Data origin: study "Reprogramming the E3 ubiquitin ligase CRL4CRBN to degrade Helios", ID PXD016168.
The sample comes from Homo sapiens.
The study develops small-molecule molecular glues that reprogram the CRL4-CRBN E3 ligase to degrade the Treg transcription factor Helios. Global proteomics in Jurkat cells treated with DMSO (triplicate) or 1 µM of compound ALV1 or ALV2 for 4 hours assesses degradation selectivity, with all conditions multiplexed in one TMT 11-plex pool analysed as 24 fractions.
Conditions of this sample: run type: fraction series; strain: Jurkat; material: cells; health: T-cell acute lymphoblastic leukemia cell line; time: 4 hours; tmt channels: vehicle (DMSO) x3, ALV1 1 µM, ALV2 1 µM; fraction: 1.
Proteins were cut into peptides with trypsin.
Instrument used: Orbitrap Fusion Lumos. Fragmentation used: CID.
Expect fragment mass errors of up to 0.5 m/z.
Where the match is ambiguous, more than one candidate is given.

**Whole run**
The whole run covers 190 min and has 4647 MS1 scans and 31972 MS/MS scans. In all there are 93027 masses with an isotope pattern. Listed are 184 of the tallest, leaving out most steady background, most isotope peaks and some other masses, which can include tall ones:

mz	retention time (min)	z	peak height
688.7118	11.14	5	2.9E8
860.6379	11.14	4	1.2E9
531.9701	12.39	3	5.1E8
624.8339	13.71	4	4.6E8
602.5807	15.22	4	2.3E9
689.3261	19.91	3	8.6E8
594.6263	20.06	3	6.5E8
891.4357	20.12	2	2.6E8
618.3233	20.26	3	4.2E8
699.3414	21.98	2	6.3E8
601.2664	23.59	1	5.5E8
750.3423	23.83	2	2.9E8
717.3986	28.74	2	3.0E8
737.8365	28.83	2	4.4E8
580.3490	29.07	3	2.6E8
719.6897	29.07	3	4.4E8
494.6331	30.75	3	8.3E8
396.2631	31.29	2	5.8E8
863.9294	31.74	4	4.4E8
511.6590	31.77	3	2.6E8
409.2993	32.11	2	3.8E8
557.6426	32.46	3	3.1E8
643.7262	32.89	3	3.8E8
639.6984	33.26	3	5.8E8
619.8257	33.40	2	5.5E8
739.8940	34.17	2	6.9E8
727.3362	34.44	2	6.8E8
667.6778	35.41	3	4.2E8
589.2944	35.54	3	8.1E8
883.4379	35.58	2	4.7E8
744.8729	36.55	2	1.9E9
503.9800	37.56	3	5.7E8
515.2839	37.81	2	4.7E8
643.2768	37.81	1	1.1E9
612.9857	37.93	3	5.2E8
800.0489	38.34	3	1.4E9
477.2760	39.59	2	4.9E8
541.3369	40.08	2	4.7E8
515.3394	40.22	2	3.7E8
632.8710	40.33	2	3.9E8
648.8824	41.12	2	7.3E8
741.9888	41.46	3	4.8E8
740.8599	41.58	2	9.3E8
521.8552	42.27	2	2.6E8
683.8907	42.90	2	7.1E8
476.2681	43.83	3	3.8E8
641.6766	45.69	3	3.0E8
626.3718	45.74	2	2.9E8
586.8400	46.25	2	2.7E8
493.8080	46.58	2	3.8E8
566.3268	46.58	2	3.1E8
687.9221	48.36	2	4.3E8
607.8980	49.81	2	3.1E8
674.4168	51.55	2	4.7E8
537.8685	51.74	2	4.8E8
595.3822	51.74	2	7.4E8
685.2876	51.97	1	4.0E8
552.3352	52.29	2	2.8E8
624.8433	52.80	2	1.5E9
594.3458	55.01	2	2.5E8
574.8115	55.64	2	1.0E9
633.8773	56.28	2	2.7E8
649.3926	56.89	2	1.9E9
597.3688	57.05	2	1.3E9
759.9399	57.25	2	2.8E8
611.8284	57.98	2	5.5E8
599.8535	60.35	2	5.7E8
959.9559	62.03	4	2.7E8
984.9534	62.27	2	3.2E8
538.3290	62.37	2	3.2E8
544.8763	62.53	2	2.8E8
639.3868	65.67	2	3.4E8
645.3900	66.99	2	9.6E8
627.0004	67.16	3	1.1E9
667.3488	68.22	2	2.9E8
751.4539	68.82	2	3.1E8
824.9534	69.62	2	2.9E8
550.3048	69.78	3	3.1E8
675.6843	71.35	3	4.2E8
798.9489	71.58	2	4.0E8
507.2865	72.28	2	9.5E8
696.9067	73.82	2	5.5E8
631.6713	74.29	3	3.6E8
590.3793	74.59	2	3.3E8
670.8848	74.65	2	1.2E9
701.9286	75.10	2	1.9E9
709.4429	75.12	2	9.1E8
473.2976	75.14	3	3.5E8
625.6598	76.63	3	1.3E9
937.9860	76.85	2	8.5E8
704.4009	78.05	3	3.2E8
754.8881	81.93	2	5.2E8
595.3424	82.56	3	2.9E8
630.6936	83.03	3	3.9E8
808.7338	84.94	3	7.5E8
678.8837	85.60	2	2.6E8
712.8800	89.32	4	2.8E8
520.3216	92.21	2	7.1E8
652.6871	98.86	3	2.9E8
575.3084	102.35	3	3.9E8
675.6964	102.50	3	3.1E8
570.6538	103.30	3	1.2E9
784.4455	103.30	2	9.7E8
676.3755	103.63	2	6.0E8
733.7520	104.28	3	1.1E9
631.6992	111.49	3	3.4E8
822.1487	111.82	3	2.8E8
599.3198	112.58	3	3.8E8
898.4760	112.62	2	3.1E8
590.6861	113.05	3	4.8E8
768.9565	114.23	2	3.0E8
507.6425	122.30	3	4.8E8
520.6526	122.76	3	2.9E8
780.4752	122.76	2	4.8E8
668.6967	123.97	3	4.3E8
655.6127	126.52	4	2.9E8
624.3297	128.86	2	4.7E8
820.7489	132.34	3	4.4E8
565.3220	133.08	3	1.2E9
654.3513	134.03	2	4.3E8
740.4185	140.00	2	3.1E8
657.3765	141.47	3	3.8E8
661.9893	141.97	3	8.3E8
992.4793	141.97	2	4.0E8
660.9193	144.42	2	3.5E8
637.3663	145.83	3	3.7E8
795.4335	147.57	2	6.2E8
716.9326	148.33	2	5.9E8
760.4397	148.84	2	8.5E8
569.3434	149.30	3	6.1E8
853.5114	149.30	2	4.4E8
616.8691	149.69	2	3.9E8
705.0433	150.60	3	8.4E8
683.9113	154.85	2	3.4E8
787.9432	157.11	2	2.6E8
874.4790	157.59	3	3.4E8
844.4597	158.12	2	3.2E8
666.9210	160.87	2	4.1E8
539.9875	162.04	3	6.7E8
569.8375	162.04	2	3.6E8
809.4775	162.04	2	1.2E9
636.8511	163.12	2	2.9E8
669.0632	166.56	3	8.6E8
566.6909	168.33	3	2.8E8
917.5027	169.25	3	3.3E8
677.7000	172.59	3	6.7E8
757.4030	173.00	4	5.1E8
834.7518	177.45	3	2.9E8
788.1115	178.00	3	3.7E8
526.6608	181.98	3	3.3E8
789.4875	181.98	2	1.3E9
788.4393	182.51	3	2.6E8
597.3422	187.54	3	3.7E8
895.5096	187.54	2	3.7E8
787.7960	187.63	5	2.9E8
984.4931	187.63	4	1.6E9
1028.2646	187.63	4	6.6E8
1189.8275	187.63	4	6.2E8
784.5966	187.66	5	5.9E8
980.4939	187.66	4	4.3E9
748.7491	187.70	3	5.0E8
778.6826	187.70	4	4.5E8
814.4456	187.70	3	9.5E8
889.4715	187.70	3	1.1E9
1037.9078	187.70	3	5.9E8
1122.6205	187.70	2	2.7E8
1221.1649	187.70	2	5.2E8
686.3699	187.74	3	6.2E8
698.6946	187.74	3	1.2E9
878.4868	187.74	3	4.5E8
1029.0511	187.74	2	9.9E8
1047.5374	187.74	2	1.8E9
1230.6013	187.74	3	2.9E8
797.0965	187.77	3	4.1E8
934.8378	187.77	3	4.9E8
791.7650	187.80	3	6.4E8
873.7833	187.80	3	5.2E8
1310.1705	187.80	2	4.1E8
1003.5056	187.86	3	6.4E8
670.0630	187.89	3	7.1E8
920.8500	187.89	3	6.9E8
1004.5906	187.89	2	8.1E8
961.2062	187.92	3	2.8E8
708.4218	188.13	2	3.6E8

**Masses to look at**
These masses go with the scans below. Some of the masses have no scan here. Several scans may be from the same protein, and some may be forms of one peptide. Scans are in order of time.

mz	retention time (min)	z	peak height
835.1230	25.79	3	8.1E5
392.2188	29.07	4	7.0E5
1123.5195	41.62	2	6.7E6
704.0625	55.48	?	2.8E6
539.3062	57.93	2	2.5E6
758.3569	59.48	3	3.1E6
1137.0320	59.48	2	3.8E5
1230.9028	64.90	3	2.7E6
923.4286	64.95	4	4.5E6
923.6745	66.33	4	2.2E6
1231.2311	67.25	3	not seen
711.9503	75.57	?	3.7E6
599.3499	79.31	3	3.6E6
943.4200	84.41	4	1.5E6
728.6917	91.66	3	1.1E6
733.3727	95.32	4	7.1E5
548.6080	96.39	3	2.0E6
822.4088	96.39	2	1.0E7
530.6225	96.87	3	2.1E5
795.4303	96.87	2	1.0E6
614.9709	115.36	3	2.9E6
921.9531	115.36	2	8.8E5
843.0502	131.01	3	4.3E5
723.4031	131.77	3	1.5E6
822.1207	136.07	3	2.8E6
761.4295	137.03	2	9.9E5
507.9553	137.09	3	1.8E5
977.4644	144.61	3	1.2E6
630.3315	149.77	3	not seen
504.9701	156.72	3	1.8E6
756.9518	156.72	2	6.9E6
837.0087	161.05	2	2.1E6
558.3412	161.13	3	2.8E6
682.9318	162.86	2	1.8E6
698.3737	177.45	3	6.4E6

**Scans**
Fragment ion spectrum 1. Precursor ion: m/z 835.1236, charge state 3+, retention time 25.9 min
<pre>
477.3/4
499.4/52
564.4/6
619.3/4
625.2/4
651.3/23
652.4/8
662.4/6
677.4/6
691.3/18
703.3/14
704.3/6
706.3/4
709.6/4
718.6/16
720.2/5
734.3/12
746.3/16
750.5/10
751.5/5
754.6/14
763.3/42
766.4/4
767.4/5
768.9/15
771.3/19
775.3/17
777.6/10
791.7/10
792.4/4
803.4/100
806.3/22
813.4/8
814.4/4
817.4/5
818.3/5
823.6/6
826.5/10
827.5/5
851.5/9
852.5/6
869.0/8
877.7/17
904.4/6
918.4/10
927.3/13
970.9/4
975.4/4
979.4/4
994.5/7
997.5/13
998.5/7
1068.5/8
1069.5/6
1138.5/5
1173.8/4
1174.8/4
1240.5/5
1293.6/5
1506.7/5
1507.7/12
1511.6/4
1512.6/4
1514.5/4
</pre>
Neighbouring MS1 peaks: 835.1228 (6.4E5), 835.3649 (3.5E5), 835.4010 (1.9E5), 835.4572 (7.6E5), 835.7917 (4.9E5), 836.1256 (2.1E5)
Fragment assignments: 499.4 is b8++ | 763.3 is b14++ | 651.3 is y4 | 877.7 is b17++ | 718.6 is y13++ | 927.3 is b18++ | 997.5 is b8 | 750.5 is y5 | 791.7 is b15++ | 851.5 is y6 | 652.4 is y4 isotope | 1068.5 is b9 | 998.5 is b8 isotope | 1069.5 is b9 isotope | 852.5 is y6 isotope | 662.4 is b12++ | 751.5 is y5 isotope | 477.3 is y2
Best candidate: [+229.1629]-RPVSGVGDAPGTSNGATVSSTK[+229.1629] (confidence 0.99)
From: Zinc finger protein 592 (ZNF592, Q92610)

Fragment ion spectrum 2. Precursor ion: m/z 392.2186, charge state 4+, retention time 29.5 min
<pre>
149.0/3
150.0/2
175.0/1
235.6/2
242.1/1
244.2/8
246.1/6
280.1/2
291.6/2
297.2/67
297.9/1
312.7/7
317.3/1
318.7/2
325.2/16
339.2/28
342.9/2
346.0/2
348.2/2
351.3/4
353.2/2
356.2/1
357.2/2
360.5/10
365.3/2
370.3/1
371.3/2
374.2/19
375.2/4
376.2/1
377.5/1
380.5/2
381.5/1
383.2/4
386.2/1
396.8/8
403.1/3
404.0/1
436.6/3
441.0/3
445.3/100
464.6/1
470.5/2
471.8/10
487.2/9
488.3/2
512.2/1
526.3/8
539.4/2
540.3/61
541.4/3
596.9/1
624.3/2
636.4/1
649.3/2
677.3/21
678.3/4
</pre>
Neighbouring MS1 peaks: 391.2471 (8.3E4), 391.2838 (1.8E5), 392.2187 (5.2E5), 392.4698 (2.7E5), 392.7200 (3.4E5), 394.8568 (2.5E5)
Fragment assignments: 445.3 is y8++ | 297.2 is y8+++ | 540.3 is b7++ or b2 | 339.2 is b3++ | 677.3 is b3 | 374.2 is y3 | 360.5 is b7+++ | 471.8 is b6++ | 487.2 is y4 | 244.2 is y4++ | 396.8 is y7++ | 312.7 is y5++ | 246.1 is y2 | 678.3 is b3 isotope | 375.2 is y3 isotope | 348.2 is y6++ | 488.3 is y4 isotope
Best candidate: [+229.1629]-YFHPPAHLQAR (confidence 0.99)
From: Muscleblind-like protein 3 (MBNL3, Q9NUK0)

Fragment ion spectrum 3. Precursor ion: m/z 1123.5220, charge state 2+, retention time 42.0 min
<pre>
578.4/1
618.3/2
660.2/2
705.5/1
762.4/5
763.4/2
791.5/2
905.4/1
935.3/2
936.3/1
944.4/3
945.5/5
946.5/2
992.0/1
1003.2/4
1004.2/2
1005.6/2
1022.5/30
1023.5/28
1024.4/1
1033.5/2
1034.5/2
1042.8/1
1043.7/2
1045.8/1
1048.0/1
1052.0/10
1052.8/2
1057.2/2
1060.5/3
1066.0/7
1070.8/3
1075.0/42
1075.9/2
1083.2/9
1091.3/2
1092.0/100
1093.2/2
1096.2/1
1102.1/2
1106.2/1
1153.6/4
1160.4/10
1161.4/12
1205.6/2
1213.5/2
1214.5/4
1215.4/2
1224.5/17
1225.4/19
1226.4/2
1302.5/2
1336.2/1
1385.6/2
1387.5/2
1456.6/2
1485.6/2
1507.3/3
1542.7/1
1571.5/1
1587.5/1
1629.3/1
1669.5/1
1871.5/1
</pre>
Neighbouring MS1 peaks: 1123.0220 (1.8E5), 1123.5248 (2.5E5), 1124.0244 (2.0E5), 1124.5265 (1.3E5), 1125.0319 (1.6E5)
Fragment assignments: 1022.5 is y8 | 1224.5 is b11 | 762.4 is y6 | 1091.3 is b10-H2O | 791.5 is b7
Best candidate: [+229.1629]-MGGGGAMNM[+15.9949]GDPYGSGGQK[+229.1629] (confidence 0.85)
From: Splicing factor, proline- and glutamine-rich (SFPQ, P23246)

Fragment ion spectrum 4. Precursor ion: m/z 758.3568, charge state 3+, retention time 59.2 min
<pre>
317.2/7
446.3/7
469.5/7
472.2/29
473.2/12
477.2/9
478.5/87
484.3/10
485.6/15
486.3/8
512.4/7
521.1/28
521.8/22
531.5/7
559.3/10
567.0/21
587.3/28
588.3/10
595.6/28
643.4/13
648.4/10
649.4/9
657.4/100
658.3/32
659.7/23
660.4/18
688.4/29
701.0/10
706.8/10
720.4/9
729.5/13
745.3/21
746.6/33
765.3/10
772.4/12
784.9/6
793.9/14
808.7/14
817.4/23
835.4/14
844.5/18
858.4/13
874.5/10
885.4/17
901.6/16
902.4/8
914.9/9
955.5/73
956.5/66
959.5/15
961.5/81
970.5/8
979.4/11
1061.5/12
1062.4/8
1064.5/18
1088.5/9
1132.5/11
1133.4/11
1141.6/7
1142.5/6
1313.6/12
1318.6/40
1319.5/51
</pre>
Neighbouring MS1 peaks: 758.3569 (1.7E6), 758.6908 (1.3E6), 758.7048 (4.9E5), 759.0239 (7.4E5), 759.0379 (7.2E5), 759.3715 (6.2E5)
Fragment assignments: 478.5 is y9++ | 955.5 is y9 | 1318.6 is b10 | 658.3 is y6 | 472.2 is y4 | 595.6 is b9++ | 587.3 is y5 | 659.7 is b10++ | 745.3 is y7 | 808.7 is b13++ | 643.4 is b4 | 858.4 is y8 | 1061.5 is b7 | 772.4 is b5 | 1132.5 is b8 | 588.3 is y5 isotope | 1062.4 is b7 isotope | 1141.6 is y11 | 469.5 is y9-H2O++ | 531.5 is b7++ | 1142.5 is y11 isotope
Best candidate: [+229.1629]-ENGLEEC[+57.0215]AGEPLSADPEAR (confidence 0.99)
From: Zinc finger protein 592 (ZNF592, Q92610)

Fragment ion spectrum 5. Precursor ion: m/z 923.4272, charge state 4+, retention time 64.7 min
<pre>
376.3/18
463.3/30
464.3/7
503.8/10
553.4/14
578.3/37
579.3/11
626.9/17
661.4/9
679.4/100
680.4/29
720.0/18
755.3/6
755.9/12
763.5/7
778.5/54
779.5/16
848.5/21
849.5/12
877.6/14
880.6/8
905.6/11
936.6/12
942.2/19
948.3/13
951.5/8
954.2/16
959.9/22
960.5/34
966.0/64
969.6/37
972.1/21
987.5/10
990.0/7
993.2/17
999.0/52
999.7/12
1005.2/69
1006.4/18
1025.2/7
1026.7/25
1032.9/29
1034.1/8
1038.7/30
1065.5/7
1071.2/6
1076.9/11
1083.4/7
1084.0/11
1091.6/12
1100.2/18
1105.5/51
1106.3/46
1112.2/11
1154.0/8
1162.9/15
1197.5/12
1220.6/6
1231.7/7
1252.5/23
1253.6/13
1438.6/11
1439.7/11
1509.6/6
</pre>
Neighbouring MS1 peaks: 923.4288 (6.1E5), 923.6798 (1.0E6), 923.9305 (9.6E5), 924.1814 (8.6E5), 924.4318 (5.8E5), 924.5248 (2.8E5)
Fragment assignments: 679.4 is y4 | 778.5 is y5 | 1105.5 is b8 | 578.3 is y3 | 969.6 is b16++ | 960.5 is b16-H2O++ | 463.3 is y2 | 680.4 is y4 isotope | 1026.7 is b17++ | 1252.5 is b9 | 848.5 is b14++ | 376.3 is y1 | 626.9 is b9++ | 779.5 is y5 isotope | 1162.9 is b20++ | 877.6 is y15++ | 553.4 is b8++ | 1253.6 is b9 isotope | 1091.6 is y19++ | 1439.7 is b11 isotope | 905.6 is b15++ | 1112.2 is b19++ | 1438.6 is b11 | 579.3 is y3 isotope | 661.4 is y4-H2O | 464.3 is y2 isotope | 1083.4 is b18++ | 1065.5 is y8 | 1509.6 is b12 | 755.3 is b12++
Best candidate: [+229.1629]-TTSEDNEVFGEADANQNNGTSSQDTAVTDSK[+229.1629] (confidence 0.99)
From: Myelin basic protein (MBP, P02686)

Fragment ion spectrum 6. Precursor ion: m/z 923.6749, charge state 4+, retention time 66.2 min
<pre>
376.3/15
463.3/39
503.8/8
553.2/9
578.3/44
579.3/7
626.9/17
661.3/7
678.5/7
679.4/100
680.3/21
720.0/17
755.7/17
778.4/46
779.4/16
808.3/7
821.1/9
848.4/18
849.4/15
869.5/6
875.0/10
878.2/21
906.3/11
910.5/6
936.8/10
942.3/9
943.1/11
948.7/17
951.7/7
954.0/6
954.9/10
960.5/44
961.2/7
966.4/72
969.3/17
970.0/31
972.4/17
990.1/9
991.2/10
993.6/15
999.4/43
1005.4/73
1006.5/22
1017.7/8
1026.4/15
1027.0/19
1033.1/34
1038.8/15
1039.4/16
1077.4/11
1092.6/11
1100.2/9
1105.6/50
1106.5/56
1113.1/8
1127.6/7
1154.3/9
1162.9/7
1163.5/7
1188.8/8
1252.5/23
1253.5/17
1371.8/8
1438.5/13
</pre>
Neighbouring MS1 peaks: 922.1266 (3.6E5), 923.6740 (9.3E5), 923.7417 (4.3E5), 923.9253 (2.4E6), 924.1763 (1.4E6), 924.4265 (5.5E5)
Relative to scan 5, the neutral mass is about 0.99 Da heavier. Shared peaks include scan 5's b16++, b17++, b20++, y1, y2, y3, y4 and y5.
Fragment assignments: 679.4 is y4 | 1105.6 is b8 | 778.4 is y5 | 960.5 is b16-H2O++ | 578.3 is y3 | 999.4 is y17++ | 463.3 is y2 | 1252.5 is b9 | 878.2 is y15++ | 680.3 is y4 isotope | 848.4 is b14++ | 720.0 is b11++ | 969.3 is b16++ | 1253.5 is b9 isotope | 626.9 is b9++ | 779.4 is y5 isotope | 376.3 is y1 | 1026.4 is b17++ | 1438.5 is b11 | 553.2 is b8++ | 942.3 is y16++ | 990.1 is y17-H2O++ | 821.1 is y14++ | 1017.7 is b17-H2O++ | 1371.8 is b24++ | 503.8 is b7++ | 1127.6 is y20++ | 579.3 is y3 isotope | 1162.9 is b20++ | 661.3 is y4-H2O
Best candidate: [+229.1629]-TTSEDNEVFGEADANQNN[+0.9840]GTSSQDTAVTDSK[+229.1629] (confidence 0.60); alternatively [+229.1629]-TTSEDNEVFGEADAN[+0.9840]QNNGTSSQDTAVTDSK[+229.1629] (confidence 0.10); alternatively [+229.1629]-TTSEDNEVFGEADANQN[+0.9840]NGTSSQDTAVTDSK[+229.1629] (confidence 0.10)
From: Myelin basic protein (MBP, P02686), if the peptide is right

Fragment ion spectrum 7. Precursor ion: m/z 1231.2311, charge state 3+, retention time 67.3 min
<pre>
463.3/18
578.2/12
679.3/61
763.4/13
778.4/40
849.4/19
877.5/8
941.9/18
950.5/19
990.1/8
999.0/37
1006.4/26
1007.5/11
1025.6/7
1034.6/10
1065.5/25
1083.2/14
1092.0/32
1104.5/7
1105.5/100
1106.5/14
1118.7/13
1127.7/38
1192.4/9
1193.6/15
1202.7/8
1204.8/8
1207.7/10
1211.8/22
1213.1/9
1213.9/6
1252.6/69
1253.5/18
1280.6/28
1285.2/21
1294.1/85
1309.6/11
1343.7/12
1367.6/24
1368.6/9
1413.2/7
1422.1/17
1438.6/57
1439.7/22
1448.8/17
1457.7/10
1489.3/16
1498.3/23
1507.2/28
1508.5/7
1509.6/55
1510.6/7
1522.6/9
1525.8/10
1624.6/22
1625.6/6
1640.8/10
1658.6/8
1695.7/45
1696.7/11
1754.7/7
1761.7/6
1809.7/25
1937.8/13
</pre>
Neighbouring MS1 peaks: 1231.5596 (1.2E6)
Relative to scan 5, the neutral mass is about 0.99 Da heavier. The peaks in common include scan 5's b11, b12, y2, y3, y4, y5, y8 and y19++.
Fragment assignments: 1105.5 is b8 | 1294.1 is y23++ | 1252.6 is b9 | 679.3 is y4 | 1438.6 is b11 | 1509.6 is b12 | 1695.7 is b14 | 778.4 is y5 | 1127.7 is y20++ | 999.0 is y17++ | 1092.0 is y19++ | 1507.2 is b27++ | 1280.6 is y10 | 1006.4 is b7 | 1065.5 is y8 | 1809.7 is b15 | 1367.6 is y11 | 1498.3 is b27-H2O++ | 1624.6 is b13 | 1439.7 is b11 isotope | 1285.2 is y23-H2O++ | 950.5 is y7 | 849.4 is y6 | 1253.5 is b9 isotope | 463.3 is y2 | 941.9 is y16++ | 1422.1 is b25++ | 1448.8 is b26-H2O++ | 1193.6 is y9 | 1106.5 is b8 isotope | 1937.8 is b16 | 763.4 is b5 or y13++ | 578.2 is y3 | 1343.7 is y24++ | 1696.7 is b14 isotope | 1007.5 is b7 isotope | 1309.6 is b10 | 1034.6 is y18++ | 1640.8 is y14 | 1525.8 is y13 | 1457.7 is b26++ | 1522.6 is y27++ | 1192.4 is y21++ | 1368.6 is y11 isotope | 877.5 is b6 | 990.1 is y17-H2O++ | 1658.6 is b30++ | 1510.6 is b12 isotope | 1025.6 is y18-H2O++ | 1413.2 is b25-H2O++ | 1754.7 is y15 | 1625.6 is b13 isotope
Best candidate: [+229.1629]-TTSEDNEVFGEADANQNN[+0.9840]GTSSQDTAVTDSK[+229.1629] (confidence 0.90)
From: Myelin basic protein (MBP, P02686)

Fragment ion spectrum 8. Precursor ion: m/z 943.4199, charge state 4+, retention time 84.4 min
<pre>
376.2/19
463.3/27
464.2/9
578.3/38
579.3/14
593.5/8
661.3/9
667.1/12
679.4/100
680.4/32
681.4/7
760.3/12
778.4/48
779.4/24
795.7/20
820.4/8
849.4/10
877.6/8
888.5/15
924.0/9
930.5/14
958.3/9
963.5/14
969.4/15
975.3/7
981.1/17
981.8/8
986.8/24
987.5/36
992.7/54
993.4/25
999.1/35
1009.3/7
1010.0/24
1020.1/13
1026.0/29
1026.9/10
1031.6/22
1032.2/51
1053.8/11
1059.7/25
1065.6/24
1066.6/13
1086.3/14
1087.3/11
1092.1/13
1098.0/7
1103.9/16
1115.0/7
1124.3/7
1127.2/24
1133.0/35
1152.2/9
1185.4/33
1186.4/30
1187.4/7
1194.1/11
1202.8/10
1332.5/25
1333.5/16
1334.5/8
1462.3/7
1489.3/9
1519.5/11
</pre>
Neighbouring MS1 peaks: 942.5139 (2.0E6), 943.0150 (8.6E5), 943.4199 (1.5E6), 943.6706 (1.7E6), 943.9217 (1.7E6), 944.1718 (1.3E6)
Against scan 5, this peptide measures about 79.97 Da heavier. Shared peaks include that scan's y1, y2, y3, y4, y5, y8 and y15++. Shifted by that mass, divided by the ion's charge: scan 5's b8 to 1185.4, b9 to 1332.5, b14++ to 888.5, b16++ to 1009.3, b19++ to 1152.2.
Fragment assignments: 679.4 is y4 | 778.4 is y5 | 578.3 is y3 | 1185.4 is b8 | 680.4 is y4 isotope | 1186.4 is b8 isotope | 463.3 is y2 | 1332.5 is b9 | 1127.2 is y20++ | 1065.6 is y8 | 779.4 is y5 isotope | 376.2 is y1 | 1333.5 is b9 isotope | 888.5 is b14++ | 1086.3 is b7 | 579.3 is y3 isotope | 1087.3 is b7 isotope | 849.4 is y6 | 1202.8 is b20++ | 464.2 is y2 isotope | 661.3 is y4-H2O | 1152.2 is b19++ | 877.6 is y15++ | 820.4 is y14++ | 1009.3 is b16++
Best candidate: [+229.1629]-TTS[+79.9663]EDNEVFGEADANQNNGTSSQDTAVTDSK[+229.1629] (confidence 0.55); alternatively [+229.1629]-TT[+79.9663]SEDNEVFGEADANQNNGTSSQDTAVTDSK[+229.1629] (confidence 0.20); alternatively [+229.1629]-T[+79.9663]TSEDNEVFGEADANQNNGTSSQDTAVTDSK[+229.1629] (confidence 0.15)
From: Myelin basic protein (MBP, P02686)

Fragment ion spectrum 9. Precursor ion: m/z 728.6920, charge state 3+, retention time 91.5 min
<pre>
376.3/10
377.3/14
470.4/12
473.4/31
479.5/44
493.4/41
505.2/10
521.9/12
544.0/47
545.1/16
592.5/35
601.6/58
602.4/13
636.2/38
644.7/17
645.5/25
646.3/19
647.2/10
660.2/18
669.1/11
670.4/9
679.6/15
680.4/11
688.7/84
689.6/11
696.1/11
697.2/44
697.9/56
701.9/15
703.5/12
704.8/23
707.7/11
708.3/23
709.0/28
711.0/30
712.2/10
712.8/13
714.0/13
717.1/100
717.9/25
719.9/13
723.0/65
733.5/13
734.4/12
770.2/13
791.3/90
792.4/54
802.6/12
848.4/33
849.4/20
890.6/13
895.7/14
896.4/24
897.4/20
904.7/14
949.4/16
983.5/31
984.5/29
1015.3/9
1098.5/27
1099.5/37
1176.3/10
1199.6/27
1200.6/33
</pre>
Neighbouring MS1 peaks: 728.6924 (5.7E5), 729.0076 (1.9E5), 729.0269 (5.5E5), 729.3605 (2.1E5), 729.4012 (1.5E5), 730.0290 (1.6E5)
Fragment assignments: 791.3 is b5 | 723.0 is prec-H2O+++ | 601.6 is b9++ | 792.4 is b5 isotope | 544.0 is b8++ | 697.2 is y13++ | 493.4 is b7++ | 592.5 is b9-H2O++ | 848.4 is b6 | 983.5 is y9 | 1199.6 is y11 | 1098.5 is y10 | 896.4 is y8 | 849.4 is b6 isotope | 646.3 is y6 | 904.7 is y17++ | 377.3 is b1 | 733.5 is y7 | 890.6 is b15-H2O++ | 669.1 is y12++ | 647.2 is y6 isotope
Best candidate: [+229.1629]-FPMADGHTDSYSTSAVLR (confidence 0.99)
From: Liprin-alpha-1 (PPFIA1, Q13136)

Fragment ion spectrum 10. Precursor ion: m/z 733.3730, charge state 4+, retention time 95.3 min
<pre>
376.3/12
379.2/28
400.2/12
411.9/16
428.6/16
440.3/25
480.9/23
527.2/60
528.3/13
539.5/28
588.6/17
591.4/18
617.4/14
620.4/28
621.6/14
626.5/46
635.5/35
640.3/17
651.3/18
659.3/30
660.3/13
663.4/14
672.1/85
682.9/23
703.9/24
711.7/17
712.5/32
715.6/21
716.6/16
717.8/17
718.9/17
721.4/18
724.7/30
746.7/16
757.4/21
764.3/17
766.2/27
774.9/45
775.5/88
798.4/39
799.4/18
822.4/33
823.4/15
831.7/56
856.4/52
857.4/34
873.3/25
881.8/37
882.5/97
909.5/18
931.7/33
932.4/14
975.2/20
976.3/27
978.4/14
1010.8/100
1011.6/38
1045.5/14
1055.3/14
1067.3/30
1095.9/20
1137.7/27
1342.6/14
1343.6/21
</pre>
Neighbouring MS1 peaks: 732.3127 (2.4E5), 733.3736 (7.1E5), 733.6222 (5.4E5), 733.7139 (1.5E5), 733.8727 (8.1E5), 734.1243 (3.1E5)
Fragment assignments: 1010.8 is b18++ | 527.2 is y5 | 831.7 is y17++ | 774.9 is y16++ | 798.4 is y8 | 881.8 is y18++ | 931.7 is y19++ | 822.4 is b6 | 659.3 is b5 | 1067.3 is b19++ | 440.3 is y4 | 703.9 is y21+++ | 1343.6 is b25++ | 975.2 is b17++ | 1095.9 is b20++ or y11 | 909.5 is b7 | 799.4 is y8 isotope | 717.8 is y14++ | 588.6 is y18+++ | 640.3 is y6 | 746.7 is y15++ | 823.4 is b6 isotope | 1055.3 is y21++ | 528.3 is y5 isotope | 400.2 is b2
Best candidate: [+229.1629]-AVSDGYSC[+57.0215]VTLGGDHSLAIGTISGHAR (confidence 0.99)
From: Arginase-2, mitochondrial (ARG2, P78540)

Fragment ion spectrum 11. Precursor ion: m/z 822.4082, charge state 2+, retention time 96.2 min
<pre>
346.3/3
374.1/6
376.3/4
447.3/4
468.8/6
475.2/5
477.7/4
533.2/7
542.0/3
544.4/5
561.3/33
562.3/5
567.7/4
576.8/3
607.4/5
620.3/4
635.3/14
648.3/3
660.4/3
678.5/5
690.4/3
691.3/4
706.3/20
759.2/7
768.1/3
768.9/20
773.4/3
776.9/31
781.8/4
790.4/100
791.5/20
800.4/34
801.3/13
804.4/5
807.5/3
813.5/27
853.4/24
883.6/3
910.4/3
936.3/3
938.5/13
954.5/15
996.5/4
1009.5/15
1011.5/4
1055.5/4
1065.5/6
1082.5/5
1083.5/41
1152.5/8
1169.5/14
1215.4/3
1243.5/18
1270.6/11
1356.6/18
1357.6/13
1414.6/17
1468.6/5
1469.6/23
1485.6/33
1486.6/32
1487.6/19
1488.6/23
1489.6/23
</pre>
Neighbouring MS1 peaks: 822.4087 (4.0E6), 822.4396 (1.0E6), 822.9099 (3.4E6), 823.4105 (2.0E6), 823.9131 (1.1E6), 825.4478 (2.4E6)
Fragment assignments: 1083.5 is b8 | 561.3 is y4 | 813.5 is prec-H2O++ | 853.4 is b6 | 1469.6 is b11 | 706.3 is b5 | 1243.5 is b9 | 1356.6 is b10 | 954.5 is b7 | 1009.5 is y8 | 1169.5 is y9 | 635.3 is b4 | 938.5 is y7 | 1357.6 is y11 | 1270.6 is y10 | 1152.5 is y9-NH3 | 1065.5 is b8-H2O | 374.1 is b2 | 562.3 is y4 isotope | 544.4 is y4-NH3 | 475.2 is b3 | 607.4 is a4 | 678.5 is a5 | 1055.5 is a8 | 447.3 is a3 | 936.3 is b7-H2O | 346.3 is a2 | 773.4 is y6-H2O | 690.4 is y5 | 1215.4 is a9
Best candidate: [+229.1629]-GSTC[+57.0215]AFTEC[+57.0215]ILR (confidence 0.99)
From: Folylpolyglutamate synthase, mitochondrial (FPGS, Q05932)

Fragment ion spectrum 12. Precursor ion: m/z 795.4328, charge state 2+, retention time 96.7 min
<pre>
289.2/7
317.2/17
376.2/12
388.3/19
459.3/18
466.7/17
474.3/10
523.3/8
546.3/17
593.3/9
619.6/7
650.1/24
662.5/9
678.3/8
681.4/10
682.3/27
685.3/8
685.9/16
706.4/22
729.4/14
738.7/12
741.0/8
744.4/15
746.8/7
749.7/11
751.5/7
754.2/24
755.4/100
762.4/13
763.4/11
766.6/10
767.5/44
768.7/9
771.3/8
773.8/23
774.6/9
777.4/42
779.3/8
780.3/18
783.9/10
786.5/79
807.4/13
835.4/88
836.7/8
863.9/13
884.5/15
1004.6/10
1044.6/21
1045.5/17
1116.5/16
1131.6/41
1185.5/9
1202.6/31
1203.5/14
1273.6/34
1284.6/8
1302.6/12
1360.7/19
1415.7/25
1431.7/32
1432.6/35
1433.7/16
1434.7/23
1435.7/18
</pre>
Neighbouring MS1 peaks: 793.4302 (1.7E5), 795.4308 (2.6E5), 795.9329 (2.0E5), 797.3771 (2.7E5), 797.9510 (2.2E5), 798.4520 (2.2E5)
Fragment assignments: 755.4 is y7 | 835.4 is b6 | 786.5 is prec-H2O++ | 1131.6 is y10 | 1273.6 is y12 | 1202.6 is y11 | 1415.7 is b12 | 706.4 is b5 | 1044.6 is y9 | 388.3 is b2 | 459.3 is b3 | 317.2 is b1 | 546.3 is b4 | 1116.5 is b9 | 884.5 is y8 | 807.4 is a6 | 1302.6 is b11 | 474.3 is y4 | 1284.6 is b11-H2O | 678.3 is a5 | 289.2 is a1
Best candidate: [+229.1629]-SAASC[+57.0215]EPLASVLR (confidence 0.99)
From: Ribonuclease inhibitor (RNH1, P13489)

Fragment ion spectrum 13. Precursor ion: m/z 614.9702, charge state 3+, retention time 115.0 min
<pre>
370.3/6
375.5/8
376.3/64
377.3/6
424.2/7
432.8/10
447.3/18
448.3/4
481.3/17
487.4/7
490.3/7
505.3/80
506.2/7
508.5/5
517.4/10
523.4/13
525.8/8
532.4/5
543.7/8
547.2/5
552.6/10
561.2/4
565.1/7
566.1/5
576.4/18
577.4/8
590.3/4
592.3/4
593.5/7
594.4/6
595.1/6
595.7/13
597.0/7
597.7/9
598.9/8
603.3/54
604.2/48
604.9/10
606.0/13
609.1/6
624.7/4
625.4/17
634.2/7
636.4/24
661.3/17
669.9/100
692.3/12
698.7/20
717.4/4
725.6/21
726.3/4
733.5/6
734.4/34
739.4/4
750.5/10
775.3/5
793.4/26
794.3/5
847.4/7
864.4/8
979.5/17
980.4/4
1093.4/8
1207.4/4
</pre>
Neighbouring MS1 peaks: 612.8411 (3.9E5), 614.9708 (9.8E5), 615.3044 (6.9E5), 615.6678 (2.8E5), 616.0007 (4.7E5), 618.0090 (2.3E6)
Fragment assignments: 669.9 is b9++ | 505.3 is y2 | 376.3 is y1 | 734.4 is b10++ | 793.4 is b5 | 636.4 is y3 | 725.6 is b10-H2O++ | 576.4 is y7++ | 481.3 is b6-H2O++ | 979.5 is b6 | 692.3 is b4 | 432.8 is y5++ | 750.5 is y4 | 525.8 is y6++ | 1093.4 is b7 | 864.4 is y5 | 847.4 is y5-NH3 | 506.2 is y2 isotope | 490.3 is b6++ | 487.4 is y2-H2O | 733.5 is y4-NH3 | 377.3 is y1 isotope | 775.3 is b5-H2O | 794.3 is b5 isotope | 561.2 is b3 | 1207.4 is b8 | 980.4 is b6 isotope
Best candidate: [+229.1629]-AMEMTWNNMEK[+229.1629] (confidence 0.99)
From: Nucleolar transcription factor 1 (UBTF, P17480)

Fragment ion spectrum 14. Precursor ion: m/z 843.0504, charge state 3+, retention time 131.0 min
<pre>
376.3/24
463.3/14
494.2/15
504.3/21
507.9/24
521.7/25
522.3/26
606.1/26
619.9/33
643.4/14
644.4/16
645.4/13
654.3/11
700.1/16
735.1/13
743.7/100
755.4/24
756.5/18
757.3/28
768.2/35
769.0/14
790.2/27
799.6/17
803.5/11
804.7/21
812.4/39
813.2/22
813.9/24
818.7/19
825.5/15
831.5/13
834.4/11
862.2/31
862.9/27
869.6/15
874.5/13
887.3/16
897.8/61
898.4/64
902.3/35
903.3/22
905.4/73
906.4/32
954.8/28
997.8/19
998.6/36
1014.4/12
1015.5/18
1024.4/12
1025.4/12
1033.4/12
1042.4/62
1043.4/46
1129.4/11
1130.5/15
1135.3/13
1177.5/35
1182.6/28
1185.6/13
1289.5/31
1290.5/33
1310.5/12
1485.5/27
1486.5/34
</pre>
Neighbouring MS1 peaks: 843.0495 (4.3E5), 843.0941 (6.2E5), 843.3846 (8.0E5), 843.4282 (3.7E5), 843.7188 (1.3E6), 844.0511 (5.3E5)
Fragment assignments: 743.7 is y12++ | 905.4 is b6 | 1042.4 is b7 | 1043.4 is b7 isotope | 902.3 is y7 | 1177.5 is b18++ | 619.9 is b9++ | 906.4 is b6 isotope | 1289.5 is y10 | 757.3 is b11++ | 790.2 is b5 | 1485.5 is y12 | 521.7 is b7++ | 755.4 is y6 | 903.3 is y7 isotope | 1015.5 is y8 | 887.3 is b6-H2O or b13++ | 700.1 is b10++ | 869.6 is y14++ | 494.2 is y4 | 1014.4 is a7 | 1024.4 is b7-H2O | 654.3 is y5 | 1129.4 is y9
Best candidate: [+229.1629]-SAWSEDHPVC[+57.0215]NLFTC[+57.0215]GFDR (confidence 0.99)
From: WD repeat-containing protein 37 (WDR37, Q9Y2I8)

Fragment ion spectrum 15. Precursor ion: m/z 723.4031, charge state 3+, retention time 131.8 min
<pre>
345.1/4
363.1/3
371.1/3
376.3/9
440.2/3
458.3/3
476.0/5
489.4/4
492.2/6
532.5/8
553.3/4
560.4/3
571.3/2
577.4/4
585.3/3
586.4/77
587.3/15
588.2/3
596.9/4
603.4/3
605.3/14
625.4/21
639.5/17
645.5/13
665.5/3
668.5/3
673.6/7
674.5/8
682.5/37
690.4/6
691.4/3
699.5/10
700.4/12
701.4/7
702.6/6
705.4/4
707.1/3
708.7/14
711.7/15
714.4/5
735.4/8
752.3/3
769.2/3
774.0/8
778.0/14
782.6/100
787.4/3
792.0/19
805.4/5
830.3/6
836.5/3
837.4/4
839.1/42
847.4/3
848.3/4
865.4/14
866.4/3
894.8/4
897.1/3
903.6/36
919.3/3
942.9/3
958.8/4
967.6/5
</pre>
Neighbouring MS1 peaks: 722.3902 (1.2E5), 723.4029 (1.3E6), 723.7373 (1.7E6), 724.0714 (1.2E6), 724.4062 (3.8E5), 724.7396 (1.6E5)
Fragment assignments: 782.6 is y12++ | 586.4 is y3 | 839.1 is y13++ | 682.5 is y10++ | 903.6 is y14++ | 625.4 is y9++ | 792.0 is b14++ | 587.3 is y3 isotope | 605.3 is b5 | 645.5 is y15+++ | 700.4 is b6-H2O | 699.5 is y4 | 376.3 is y1 | 674.5 is y16+++ | 735.4 is b13++ | 492.2 is b4 | 967.6 is y15++ | 805.4 is b7 | 345.1 is b3-H2O | 489.4 is y2 | 836.5 is y5 | 897.1 is b16++ | 787.4 is b7-H2O | 363.1 is b3
Best candidate: FSQELLSNGELNHLPLK[+229.1629] (confidence 0.99)
From: Nucleolar transcription factor 1 (UBTF, P17480)

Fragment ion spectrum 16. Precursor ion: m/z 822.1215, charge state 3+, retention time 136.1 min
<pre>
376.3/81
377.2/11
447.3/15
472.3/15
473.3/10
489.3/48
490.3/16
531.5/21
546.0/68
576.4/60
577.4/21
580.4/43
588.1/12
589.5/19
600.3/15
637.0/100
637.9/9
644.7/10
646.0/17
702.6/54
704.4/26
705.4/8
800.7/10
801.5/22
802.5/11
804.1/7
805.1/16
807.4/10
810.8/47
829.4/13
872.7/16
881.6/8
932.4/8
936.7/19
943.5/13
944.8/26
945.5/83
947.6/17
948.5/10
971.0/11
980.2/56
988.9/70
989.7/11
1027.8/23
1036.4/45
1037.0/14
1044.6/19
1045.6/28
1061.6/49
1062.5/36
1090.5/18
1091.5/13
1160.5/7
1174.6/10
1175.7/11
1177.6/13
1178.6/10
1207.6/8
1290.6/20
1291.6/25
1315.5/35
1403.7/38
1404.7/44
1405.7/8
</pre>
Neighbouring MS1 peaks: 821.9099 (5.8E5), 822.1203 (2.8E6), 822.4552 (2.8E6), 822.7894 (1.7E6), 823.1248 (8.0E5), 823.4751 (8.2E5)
Fragment assignments: 637.0 is b9-H2O++ | 376.3 is y1 | 988.9 is b15++ | 576.4 is y3 | 702.6 is b10++ | 1061.6 is y7 | 489.3 is y2 | 580.4 is b8-H2O++ | 1403.7 is b10 | 1062.5 is y7 isotope | 704.4 is y4 | 531.5 is y7++ | 577.4 is y3 isotope | 1290.6 is b9 | 1044.6 is y7-NH3 or y16-H2O++ | 589.5 is b8++ | 1090.5 is b7 | 646.0 is b9++ | 947.6 is y6 | 490.3 is y2 isotope | 600.3 is b3 | 472.3 is b2 | 1091.5 is b7 isotope | 943.5 is b6 | 829.4 is b5 | 1177.6 is b8 | 588.1 is y8++ | 377.2 is y1 isotope | 644.7 is y9++ | 1174.6 is y8 | 1178.6 is b8 isotope | 948.5 is y6 isotope | 705.4 is y4 isotope | 1160.5 is b8-NH3
Best candidate: [+229.1629]-EIQTQNFSLINENQSLK[+229.1629] (confidence 0.99)
From: CASP8-associated protein 2 (CASP8AP2, Q9UKL3)

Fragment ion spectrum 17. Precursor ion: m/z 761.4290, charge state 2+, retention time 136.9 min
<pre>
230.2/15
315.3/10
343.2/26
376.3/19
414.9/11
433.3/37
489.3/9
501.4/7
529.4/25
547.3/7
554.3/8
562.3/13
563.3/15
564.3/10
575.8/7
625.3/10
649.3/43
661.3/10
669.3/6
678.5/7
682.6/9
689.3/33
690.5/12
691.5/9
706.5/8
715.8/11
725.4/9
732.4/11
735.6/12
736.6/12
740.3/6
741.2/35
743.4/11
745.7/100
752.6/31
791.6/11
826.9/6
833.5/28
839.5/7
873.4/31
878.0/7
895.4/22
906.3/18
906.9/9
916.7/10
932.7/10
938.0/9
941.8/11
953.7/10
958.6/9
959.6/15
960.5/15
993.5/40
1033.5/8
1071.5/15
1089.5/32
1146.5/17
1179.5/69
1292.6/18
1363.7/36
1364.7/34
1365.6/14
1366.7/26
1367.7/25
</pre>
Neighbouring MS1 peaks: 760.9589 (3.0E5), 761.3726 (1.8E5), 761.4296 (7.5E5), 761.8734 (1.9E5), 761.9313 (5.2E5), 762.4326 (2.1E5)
Fragment assignments: 1179.5 is y8 | 649.3 is y4 | 993.5 is y7 | 433.3 is y2 | 689.3 is b3 | 1089.5 is b7 | 752.6 is prec-H2O++ | 873.4 is b5 | 833.5 is y6 | 343.2 is b1 | 529.4 is b2 | 376.3 is y1 | 1146.5 is b8 | 1071.5 is b7-H2O | 562.3 is y3 | 690.5 is b3 isotope | 732.4 is a4 | 315.3 is a1 | 661.3 is a3 | 501.4 is a2
Best candidate: [+229.1629]-LWC[+57.0215]ALSEGK[+229.1629] (confidence 0.99)
From: DENN domain-containing protein 3 (DENND3, A2RUS2)

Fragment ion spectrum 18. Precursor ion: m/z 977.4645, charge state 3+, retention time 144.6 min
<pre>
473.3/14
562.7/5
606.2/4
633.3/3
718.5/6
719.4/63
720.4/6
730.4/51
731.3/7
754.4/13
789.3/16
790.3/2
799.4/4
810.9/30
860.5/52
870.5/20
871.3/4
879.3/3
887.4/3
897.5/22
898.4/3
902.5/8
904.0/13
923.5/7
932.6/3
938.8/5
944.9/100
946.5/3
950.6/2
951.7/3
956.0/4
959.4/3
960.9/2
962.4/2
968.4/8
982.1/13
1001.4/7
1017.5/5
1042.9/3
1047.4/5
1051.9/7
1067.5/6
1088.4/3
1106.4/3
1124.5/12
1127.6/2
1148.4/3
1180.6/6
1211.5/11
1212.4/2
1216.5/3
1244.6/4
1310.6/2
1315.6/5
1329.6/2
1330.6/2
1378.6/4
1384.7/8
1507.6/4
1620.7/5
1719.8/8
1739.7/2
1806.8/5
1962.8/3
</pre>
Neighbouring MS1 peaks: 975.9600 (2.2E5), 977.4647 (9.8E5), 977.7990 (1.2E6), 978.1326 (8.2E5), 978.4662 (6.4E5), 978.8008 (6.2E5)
Fragment assignments: 944.9 is prec-H3PO4+++ | 719.4 is b4 | 860.5 is b13++ | 730.4 is y4 | 810.9 is b12++ | 897.5 is y5 | 870.5 is y6-H3PO4 | 473.3 is y2 | 982.1 is b16++ | 904.0 is b14++ | 754.4 is b11++ | 1124.5 is y8 | 1211.5 is y9 | 968.4 is y6 | 1719.8 is b13 | 923.5 is b15-H2O++ | 731.3 is y4 isotope | 1051.9 is b18-H3PO4++ | 1067.5 is y7 | 1180.6 is b20-H3PO4++ | 720.4 is b4 isotope | 1047.4 is b7 | 1806.8 is b14 | 1017.5 is b17++ | 1620.7 is b12 | 562.7 is y8++ | 606.2 is b3 | 1507.6 is b11 | 799.4 is y5-H3PO4 | 871.3 is y6-H3PO4 isotope | 1378.6 is b10 | 887.4 is b6 | 879.3 is y5-H2O | 1148.4 is b8 | 633.3 is y3 | 932.6 is b15++ | 1962.8 is b16 | 898.4 is y5 isotope | 1310.6 is y10 | 1212.4 is y9 isotope
Best candidate: [+229.1629]-C[+57.0215]ESIPAC[+57.0215]TTEELVSGVAS[+79.9663]PC[+57.0215]PK[+229.1629] (confidence 0.99)
From: CASP8-associated protein 2 (CASP8AP2, Q9UKL3)

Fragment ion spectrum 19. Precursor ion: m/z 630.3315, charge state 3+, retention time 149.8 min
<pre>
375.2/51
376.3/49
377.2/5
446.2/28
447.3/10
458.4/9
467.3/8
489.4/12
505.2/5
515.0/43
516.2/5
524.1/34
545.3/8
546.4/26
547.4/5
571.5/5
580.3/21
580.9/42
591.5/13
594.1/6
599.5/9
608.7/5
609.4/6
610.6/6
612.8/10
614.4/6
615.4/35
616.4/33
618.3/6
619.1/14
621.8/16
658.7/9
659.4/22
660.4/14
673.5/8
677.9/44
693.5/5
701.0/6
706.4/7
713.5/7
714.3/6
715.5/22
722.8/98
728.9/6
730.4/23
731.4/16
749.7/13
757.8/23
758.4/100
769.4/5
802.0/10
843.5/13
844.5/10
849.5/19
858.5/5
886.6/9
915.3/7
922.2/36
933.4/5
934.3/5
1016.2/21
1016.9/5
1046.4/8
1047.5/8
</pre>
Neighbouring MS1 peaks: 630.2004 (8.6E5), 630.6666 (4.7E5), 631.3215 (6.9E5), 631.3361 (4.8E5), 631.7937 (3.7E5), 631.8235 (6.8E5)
Fragment assignments: 722.8 is b11++ | 375.2 is y3 | 515.0 is b7-H2O++ | 524.1 is b7++ | 446.2 is y4 | 757.8 is b12++ | 730.4 is y7 | 659.4 is y6 | 580.3 is b8++ | 843.5 is y8 | 447.3 is y4 isotope | 1046.4 is b7 | 545.3 is y5 | 915.3 is b6-H2O | 933.4 is b6
Best candidate: [+229.1629]-DNEEESLLANVASLR (confidence 0.90)
From: Coiled-coil domain-containing protein 18 (CCDC18, Q5T9S5)

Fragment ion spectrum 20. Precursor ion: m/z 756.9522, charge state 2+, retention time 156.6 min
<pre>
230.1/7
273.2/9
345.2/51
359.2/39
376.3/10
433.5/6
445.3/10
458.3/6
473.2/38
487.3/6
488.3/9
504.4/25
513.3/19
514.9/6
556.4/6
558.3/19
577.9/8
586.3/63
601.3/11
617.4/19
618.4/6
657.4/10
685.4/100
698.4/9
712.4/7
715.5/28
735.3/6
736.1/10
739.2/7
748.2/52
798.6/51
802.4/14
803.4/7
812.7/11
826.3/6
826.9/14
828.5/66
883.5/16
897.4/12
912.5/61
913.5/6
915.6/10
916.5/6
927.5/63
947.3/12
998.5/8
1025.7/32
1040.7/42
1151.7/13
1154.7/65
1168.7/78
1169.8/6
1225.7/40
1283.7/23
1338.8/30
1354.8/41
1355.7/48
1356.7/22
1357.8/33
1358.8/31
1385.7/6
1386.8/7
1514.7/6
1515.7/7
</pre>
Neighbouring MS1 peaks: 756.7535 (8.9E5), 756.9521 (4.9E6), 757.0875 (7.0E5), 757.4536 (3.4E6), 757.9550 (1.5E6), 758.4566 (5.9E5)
Fragment assignments: 685.4 is b4 | 1168.7 is y10 | 828.5 is y7 | 1154.7 is b8 | 927.5 is y8 | 586.3 is b3 | 912.5 is b6 | 748.2 is prec-H2O++ | 345.2 is b1 | 798.6 is b5 | 1040.7 is y9 | 1225.7 is b9 | 359.2 is y3 | 473.2 is b2 | 1025.7 is b7 | 1338.8 is b10 | 715.5 is y6 | 558.3 is a3 | 1151.7 is y10-NH3 | 601.3 is y5 | 657.4 is a4 | 445.3 is a2 | 488.3 is y4 | 698.4 is y6-NH3 | 913.5 is b6 isotope | 1169.8 is y10 isotope
Best candidate: [+229.1629]-DQLVLNIEALR (confidence 0.99)
From: Liprin-alpha-1 (PPFIA1, Q13136)

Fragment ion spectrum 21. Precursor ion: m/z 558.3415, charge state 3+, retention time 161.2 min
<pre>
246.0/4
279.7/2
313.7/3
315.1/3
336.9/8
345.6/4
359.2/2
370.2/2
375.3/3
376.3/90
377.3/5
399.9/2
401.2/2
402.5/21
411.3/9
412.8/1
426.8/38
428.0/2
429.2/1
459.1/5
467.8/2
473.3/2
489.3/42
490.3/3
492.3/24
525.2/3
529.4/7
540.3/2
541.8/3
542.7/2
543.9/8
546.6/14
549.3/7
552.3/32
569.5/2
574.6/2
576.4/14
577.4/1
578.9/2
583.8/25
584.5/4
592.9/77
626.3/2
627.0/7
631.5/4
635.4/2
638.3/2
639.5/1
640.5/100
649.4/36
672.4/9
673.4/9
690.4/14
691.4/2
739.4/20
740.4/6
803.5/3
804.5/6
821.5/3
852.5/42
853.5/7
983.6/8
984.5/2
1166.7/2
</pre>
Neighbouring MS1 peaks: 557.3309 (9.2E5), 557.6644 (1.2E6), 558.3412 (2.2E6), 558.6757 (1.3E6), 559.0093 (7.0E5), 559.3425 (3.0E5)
Fragment assignments: 640.5 is b10-H2O++ | 376.3 is y1 | 592.9 is b9++ | 489.3 is y2 | 852.5 is b6 | 426.8 is b6++ | 649.4 is b10++ | 552.3 is prec-H2O+++ | 583.8 is b9-H2O++ | 492.3 is b7++ | 402.5 is y5-H2O++ | 739.4 is b5 | 576.4 is y3 | 690.4 is y4 | 673.4 is y4-NH3 | 411.3 is y5++ | 672.4 is y4-H2O | 983.6 is b7 | 549.3 is b8++ | 529.4 is b3 | 853.5 is b6 isotope | 804.5 is y5-NH3 | 740.4 is b5 isotope | 377.3 is y1 isotope | 803.5 is y5-H2O | 821.5 is y5 | 490.3 is y2 isotope | 540.3 is b8-H2O++ | 691.4 is y4 isotope | 370.2 is b5++ | 467.8 is y6++ | 984.5 is b7 isotope | 577.4 is y3 isotope
Best candidate: [+229.1629]-AEVPLIMNSIK[+229.1629] (confidence 0.99)
From: Protein N-terminal asparagine amidohydrolase (NTAN1, Q96AB6)

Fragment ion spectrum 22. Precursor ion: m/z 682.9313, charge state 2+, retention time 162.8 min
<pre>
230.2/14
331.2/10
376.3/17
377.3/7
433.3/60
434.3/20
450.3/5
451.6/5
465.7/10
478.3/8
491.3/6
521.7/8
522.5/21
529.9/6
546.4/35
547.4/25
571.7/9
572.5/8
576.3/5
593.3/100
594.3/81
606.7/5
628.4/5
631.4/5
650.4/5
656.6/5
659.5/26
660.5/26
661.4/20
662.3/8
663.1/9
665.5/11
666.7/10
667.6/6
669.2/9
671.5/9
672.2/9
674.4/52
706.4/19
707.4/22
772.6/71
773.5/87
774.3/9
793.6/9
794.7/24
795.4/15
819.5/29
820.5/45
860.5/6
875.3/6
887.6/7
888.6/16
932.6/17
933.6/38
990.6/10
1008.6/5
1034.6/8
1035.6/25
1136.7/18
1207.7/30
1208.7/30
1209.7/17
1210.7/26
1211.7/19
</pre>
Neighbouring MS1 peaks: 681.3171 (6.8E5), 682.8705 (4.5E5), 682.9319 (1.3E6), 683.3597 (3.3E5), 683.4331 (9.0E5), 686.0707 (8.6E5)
Fragment assignments: 593.3 is b3 | 772.6 is y5 | 433.3 is y2 | 674.4 is prec-H2O++ | 546.4 is y3 | 819.5 is b5 | 659.5 is y4 | 434.3 is y2 isotope | 706.4 is b4 | 376.3 is y1 | 932.6 is b6 | 331.2 is b1 | 1034.6 is y7 | 478.3 is b2 | 887.6 is y6 | 576.3 is b3-NH3 | 450.3 is a2
Best candidate: [+229.1629]-TFDLLIGK[+229.1629] (confidence 0.99)
From: Arginase-2, mitochondrial (ARG2, P78540)

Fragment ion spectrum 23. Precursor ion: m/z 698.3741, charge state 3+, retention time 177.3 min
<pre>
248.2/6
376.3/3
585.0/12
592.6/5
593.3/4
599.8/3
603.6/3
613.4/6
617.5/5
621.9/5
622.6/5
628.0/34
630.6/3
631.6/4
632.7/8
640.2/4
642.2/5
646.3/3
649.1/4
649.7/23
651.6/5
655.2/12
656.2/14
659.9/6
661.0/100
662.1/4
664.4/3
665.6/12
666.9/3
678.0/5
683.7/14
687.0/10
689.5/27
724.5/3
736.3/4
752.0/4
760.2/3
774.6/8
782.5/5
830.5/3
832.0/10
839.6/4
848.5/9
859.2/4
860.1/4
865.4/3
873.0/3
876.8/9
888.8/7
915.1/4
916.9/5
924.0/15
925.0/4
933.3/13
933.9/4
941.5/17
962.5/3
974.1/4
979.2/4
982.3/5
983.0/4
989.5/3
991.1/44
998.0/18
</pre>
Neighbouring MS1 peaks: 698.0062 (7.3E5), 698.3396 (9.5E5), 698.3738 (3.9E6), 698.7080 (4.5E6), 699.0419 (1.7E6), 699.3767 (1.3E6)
Fragment assignments: no assignments
Best candidate: no peptide assigned

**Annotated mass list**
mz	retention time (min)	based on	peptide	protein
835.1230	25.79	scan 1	[+229.1629]-RPVSGVGDAPGTSNGATVSSTK[+229.1629]	ZNF592
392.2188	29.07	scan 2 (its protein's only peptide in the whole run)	[+229.1629]-YFHPPAHLQAR	MBNL3 (rests on one peptide)
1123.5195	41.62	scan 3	[+229.1629]-MGGGGAMNM[+15.9949]GDPYGSGGQK[+229.1629]	SFPQ
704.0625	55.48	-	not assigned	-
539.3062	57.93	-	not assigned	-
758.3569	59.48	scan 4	[+229.1629]-ENGLEEC[+57.0215]AGEPLSADPEAR	ZNF592
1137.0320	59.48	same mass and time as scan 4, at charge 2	[+229.1629]-ENGLEEC[+57.0215]AGEPLSADPEAR	ZNF592
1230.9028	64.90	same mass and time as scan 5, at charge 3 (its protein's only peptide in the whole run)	[+229.1629]-TTSEDNEVFGEADANQNNGTSSQDTAVTDSK[+229.1629]	MBP (rests on one peptide)
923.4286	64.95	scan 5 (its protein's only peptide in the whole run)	[+229.1629]-TTSEDNEVFGEADANQNNGTSSQDTAVTDSK[+229.1629]	MBP (rests on one peptide)
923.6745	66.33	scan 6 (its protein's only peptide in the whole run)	[+229.1629]-TTSEDNEVFGEADANQNN[+0.9840]GTSSQDTAVTDSK[+229.1629] (uncertain)	MBP, if the peptide is right (rests on one peptide)
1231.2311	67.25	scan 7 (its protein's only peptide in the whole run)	[+229.1629]-TTSEDNEVFGEADANQNN[+0.9840]GTSSQDTAVTDSK[+229.1629]	MBP (rests on one peptide)
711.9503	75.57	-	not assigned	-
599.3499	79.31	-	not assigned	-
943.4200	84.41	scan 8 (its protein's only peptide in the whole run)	[+229.1629]-TTS[+79.9663]EDNEVFGEADANQNNGTSSQDTAVTDSK[+229.1629] (site uncertain)	MBP (rests on one peptide)
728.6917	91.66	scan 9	[+229.1629]-FPMADGHTDSYSTSAVLR	PPFIA1
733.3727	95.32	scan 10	[+229.1629]-AVSDGYSC[+57.0215]VTLGGDHSLAIGTISGHAR	ARG2
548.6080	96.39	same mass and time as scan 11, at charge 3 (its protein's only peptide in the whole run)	[+229.1629]-GSTC[+57.0215]AFTEC[+57.0215]ILR	FPGS (rests on one peptide)
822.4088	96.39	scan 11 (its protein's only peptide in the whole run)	[+229.1629]-GSTC[+57.0215]AFTEC[+57.0215]ILR	FPGS (rests on one peptide)
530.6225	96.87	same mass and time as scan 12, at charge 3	[+229.1629]-SAASC[+57.0215]EPLASVLR	RNH1
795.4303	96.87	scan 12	[+229.1629]-SAASC[+57.0215]EPLASVLR	RNH1
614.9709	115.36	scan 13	[+229.1629]-AMEMTWNNMEK[+229.1629]	UBTF
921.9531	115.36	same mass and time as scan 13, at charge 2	[+229.1629]-AMEMTWNNMEK[+229.1629]	UBTF
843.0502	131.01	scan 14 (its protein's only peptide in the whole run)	[+229.1629]-SAWSEDHPVC[+57.0215]NLFTC[+57.0215]GFDR	WDR37 (rests on one peptide)
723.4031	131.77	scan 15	FSQELLSNGELNHLPLK[+229.1629]	UBTF
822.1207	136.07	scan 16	[+229.1629]-EIQTQNFSLINENQSLK[+229.1629]	CASP8AP2
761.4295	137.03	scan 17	[+229.1629]-LWC[+57.0215]ALSEGK[+229.1629]	DENND3
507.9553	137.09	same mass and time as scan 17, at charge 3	[+229.1629]-LWC[+57.0215]ALSEGK[+229.1629]	DENND3
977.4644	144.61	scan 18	[+229.1629]-C[+57.0215]ESIPAC[+57.0215]TTEELVSGVAS[+79.9663]PC[+57.0215]PK[+229.1629]	CASP8AP2
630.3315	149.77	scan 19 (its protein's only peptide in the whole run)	[+229.1629]-DNEEESLLANVASLR	CCDC18 (rests on one peptide)
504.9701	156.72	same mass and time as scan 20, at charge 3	[+229.1629]-DQLVLNIEALR	PPFIA1
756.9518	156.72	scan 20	[+229.1629]-DQLVLNIEALR	PPFIA1
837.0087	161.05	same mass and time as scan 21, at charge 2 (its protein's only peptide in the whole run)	[+229.1629]-AEVPLIMNSIK[+229.1629]	NTAN1 (rests on one peptide)
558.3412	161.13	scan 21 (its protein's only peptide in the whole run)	[+229.1629]-AEVPLIMNSIK[+229.1629]	NTAN1 (rests on one peptide)
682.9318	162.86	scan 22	[+229.1629]-TFDLLIGK[+229.1629]	ARG2
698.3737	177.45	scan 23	not assigned	-

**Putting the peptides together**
- Scans 1 and 4: 2 peptides of Zinc finger protein 592 (ZNF592, Q92610). These scans cover residues 1097-1118 and 1215-1233 of its 1267 residues.
- Scans 9 and 20: 2 peptides of Liprin-alpha-1 (PPFIA1, Q13136). These scans cover residues 498-508 and 536-553 of its 1202 residues.
- Scans 10 and 22: 2 peptides of Arginase-2, mitochondrial (ARG2, P78540). These scans cover residues 106-132 and 234-241 of its 354 residues.
- Scans 13 and 15: 2 peptides of Nucleolar transcription factor 1 (UBTF, P17480). These scans cover residues 514-524 and 578-594 of its 764 residues.
- Scans 16 and 18: 2 peptides of CASP8-associated protein 2 (CASP8AP2, Q9UKL3). These scans cover residues 96-112 and 1351-1372 of its 1982 residues.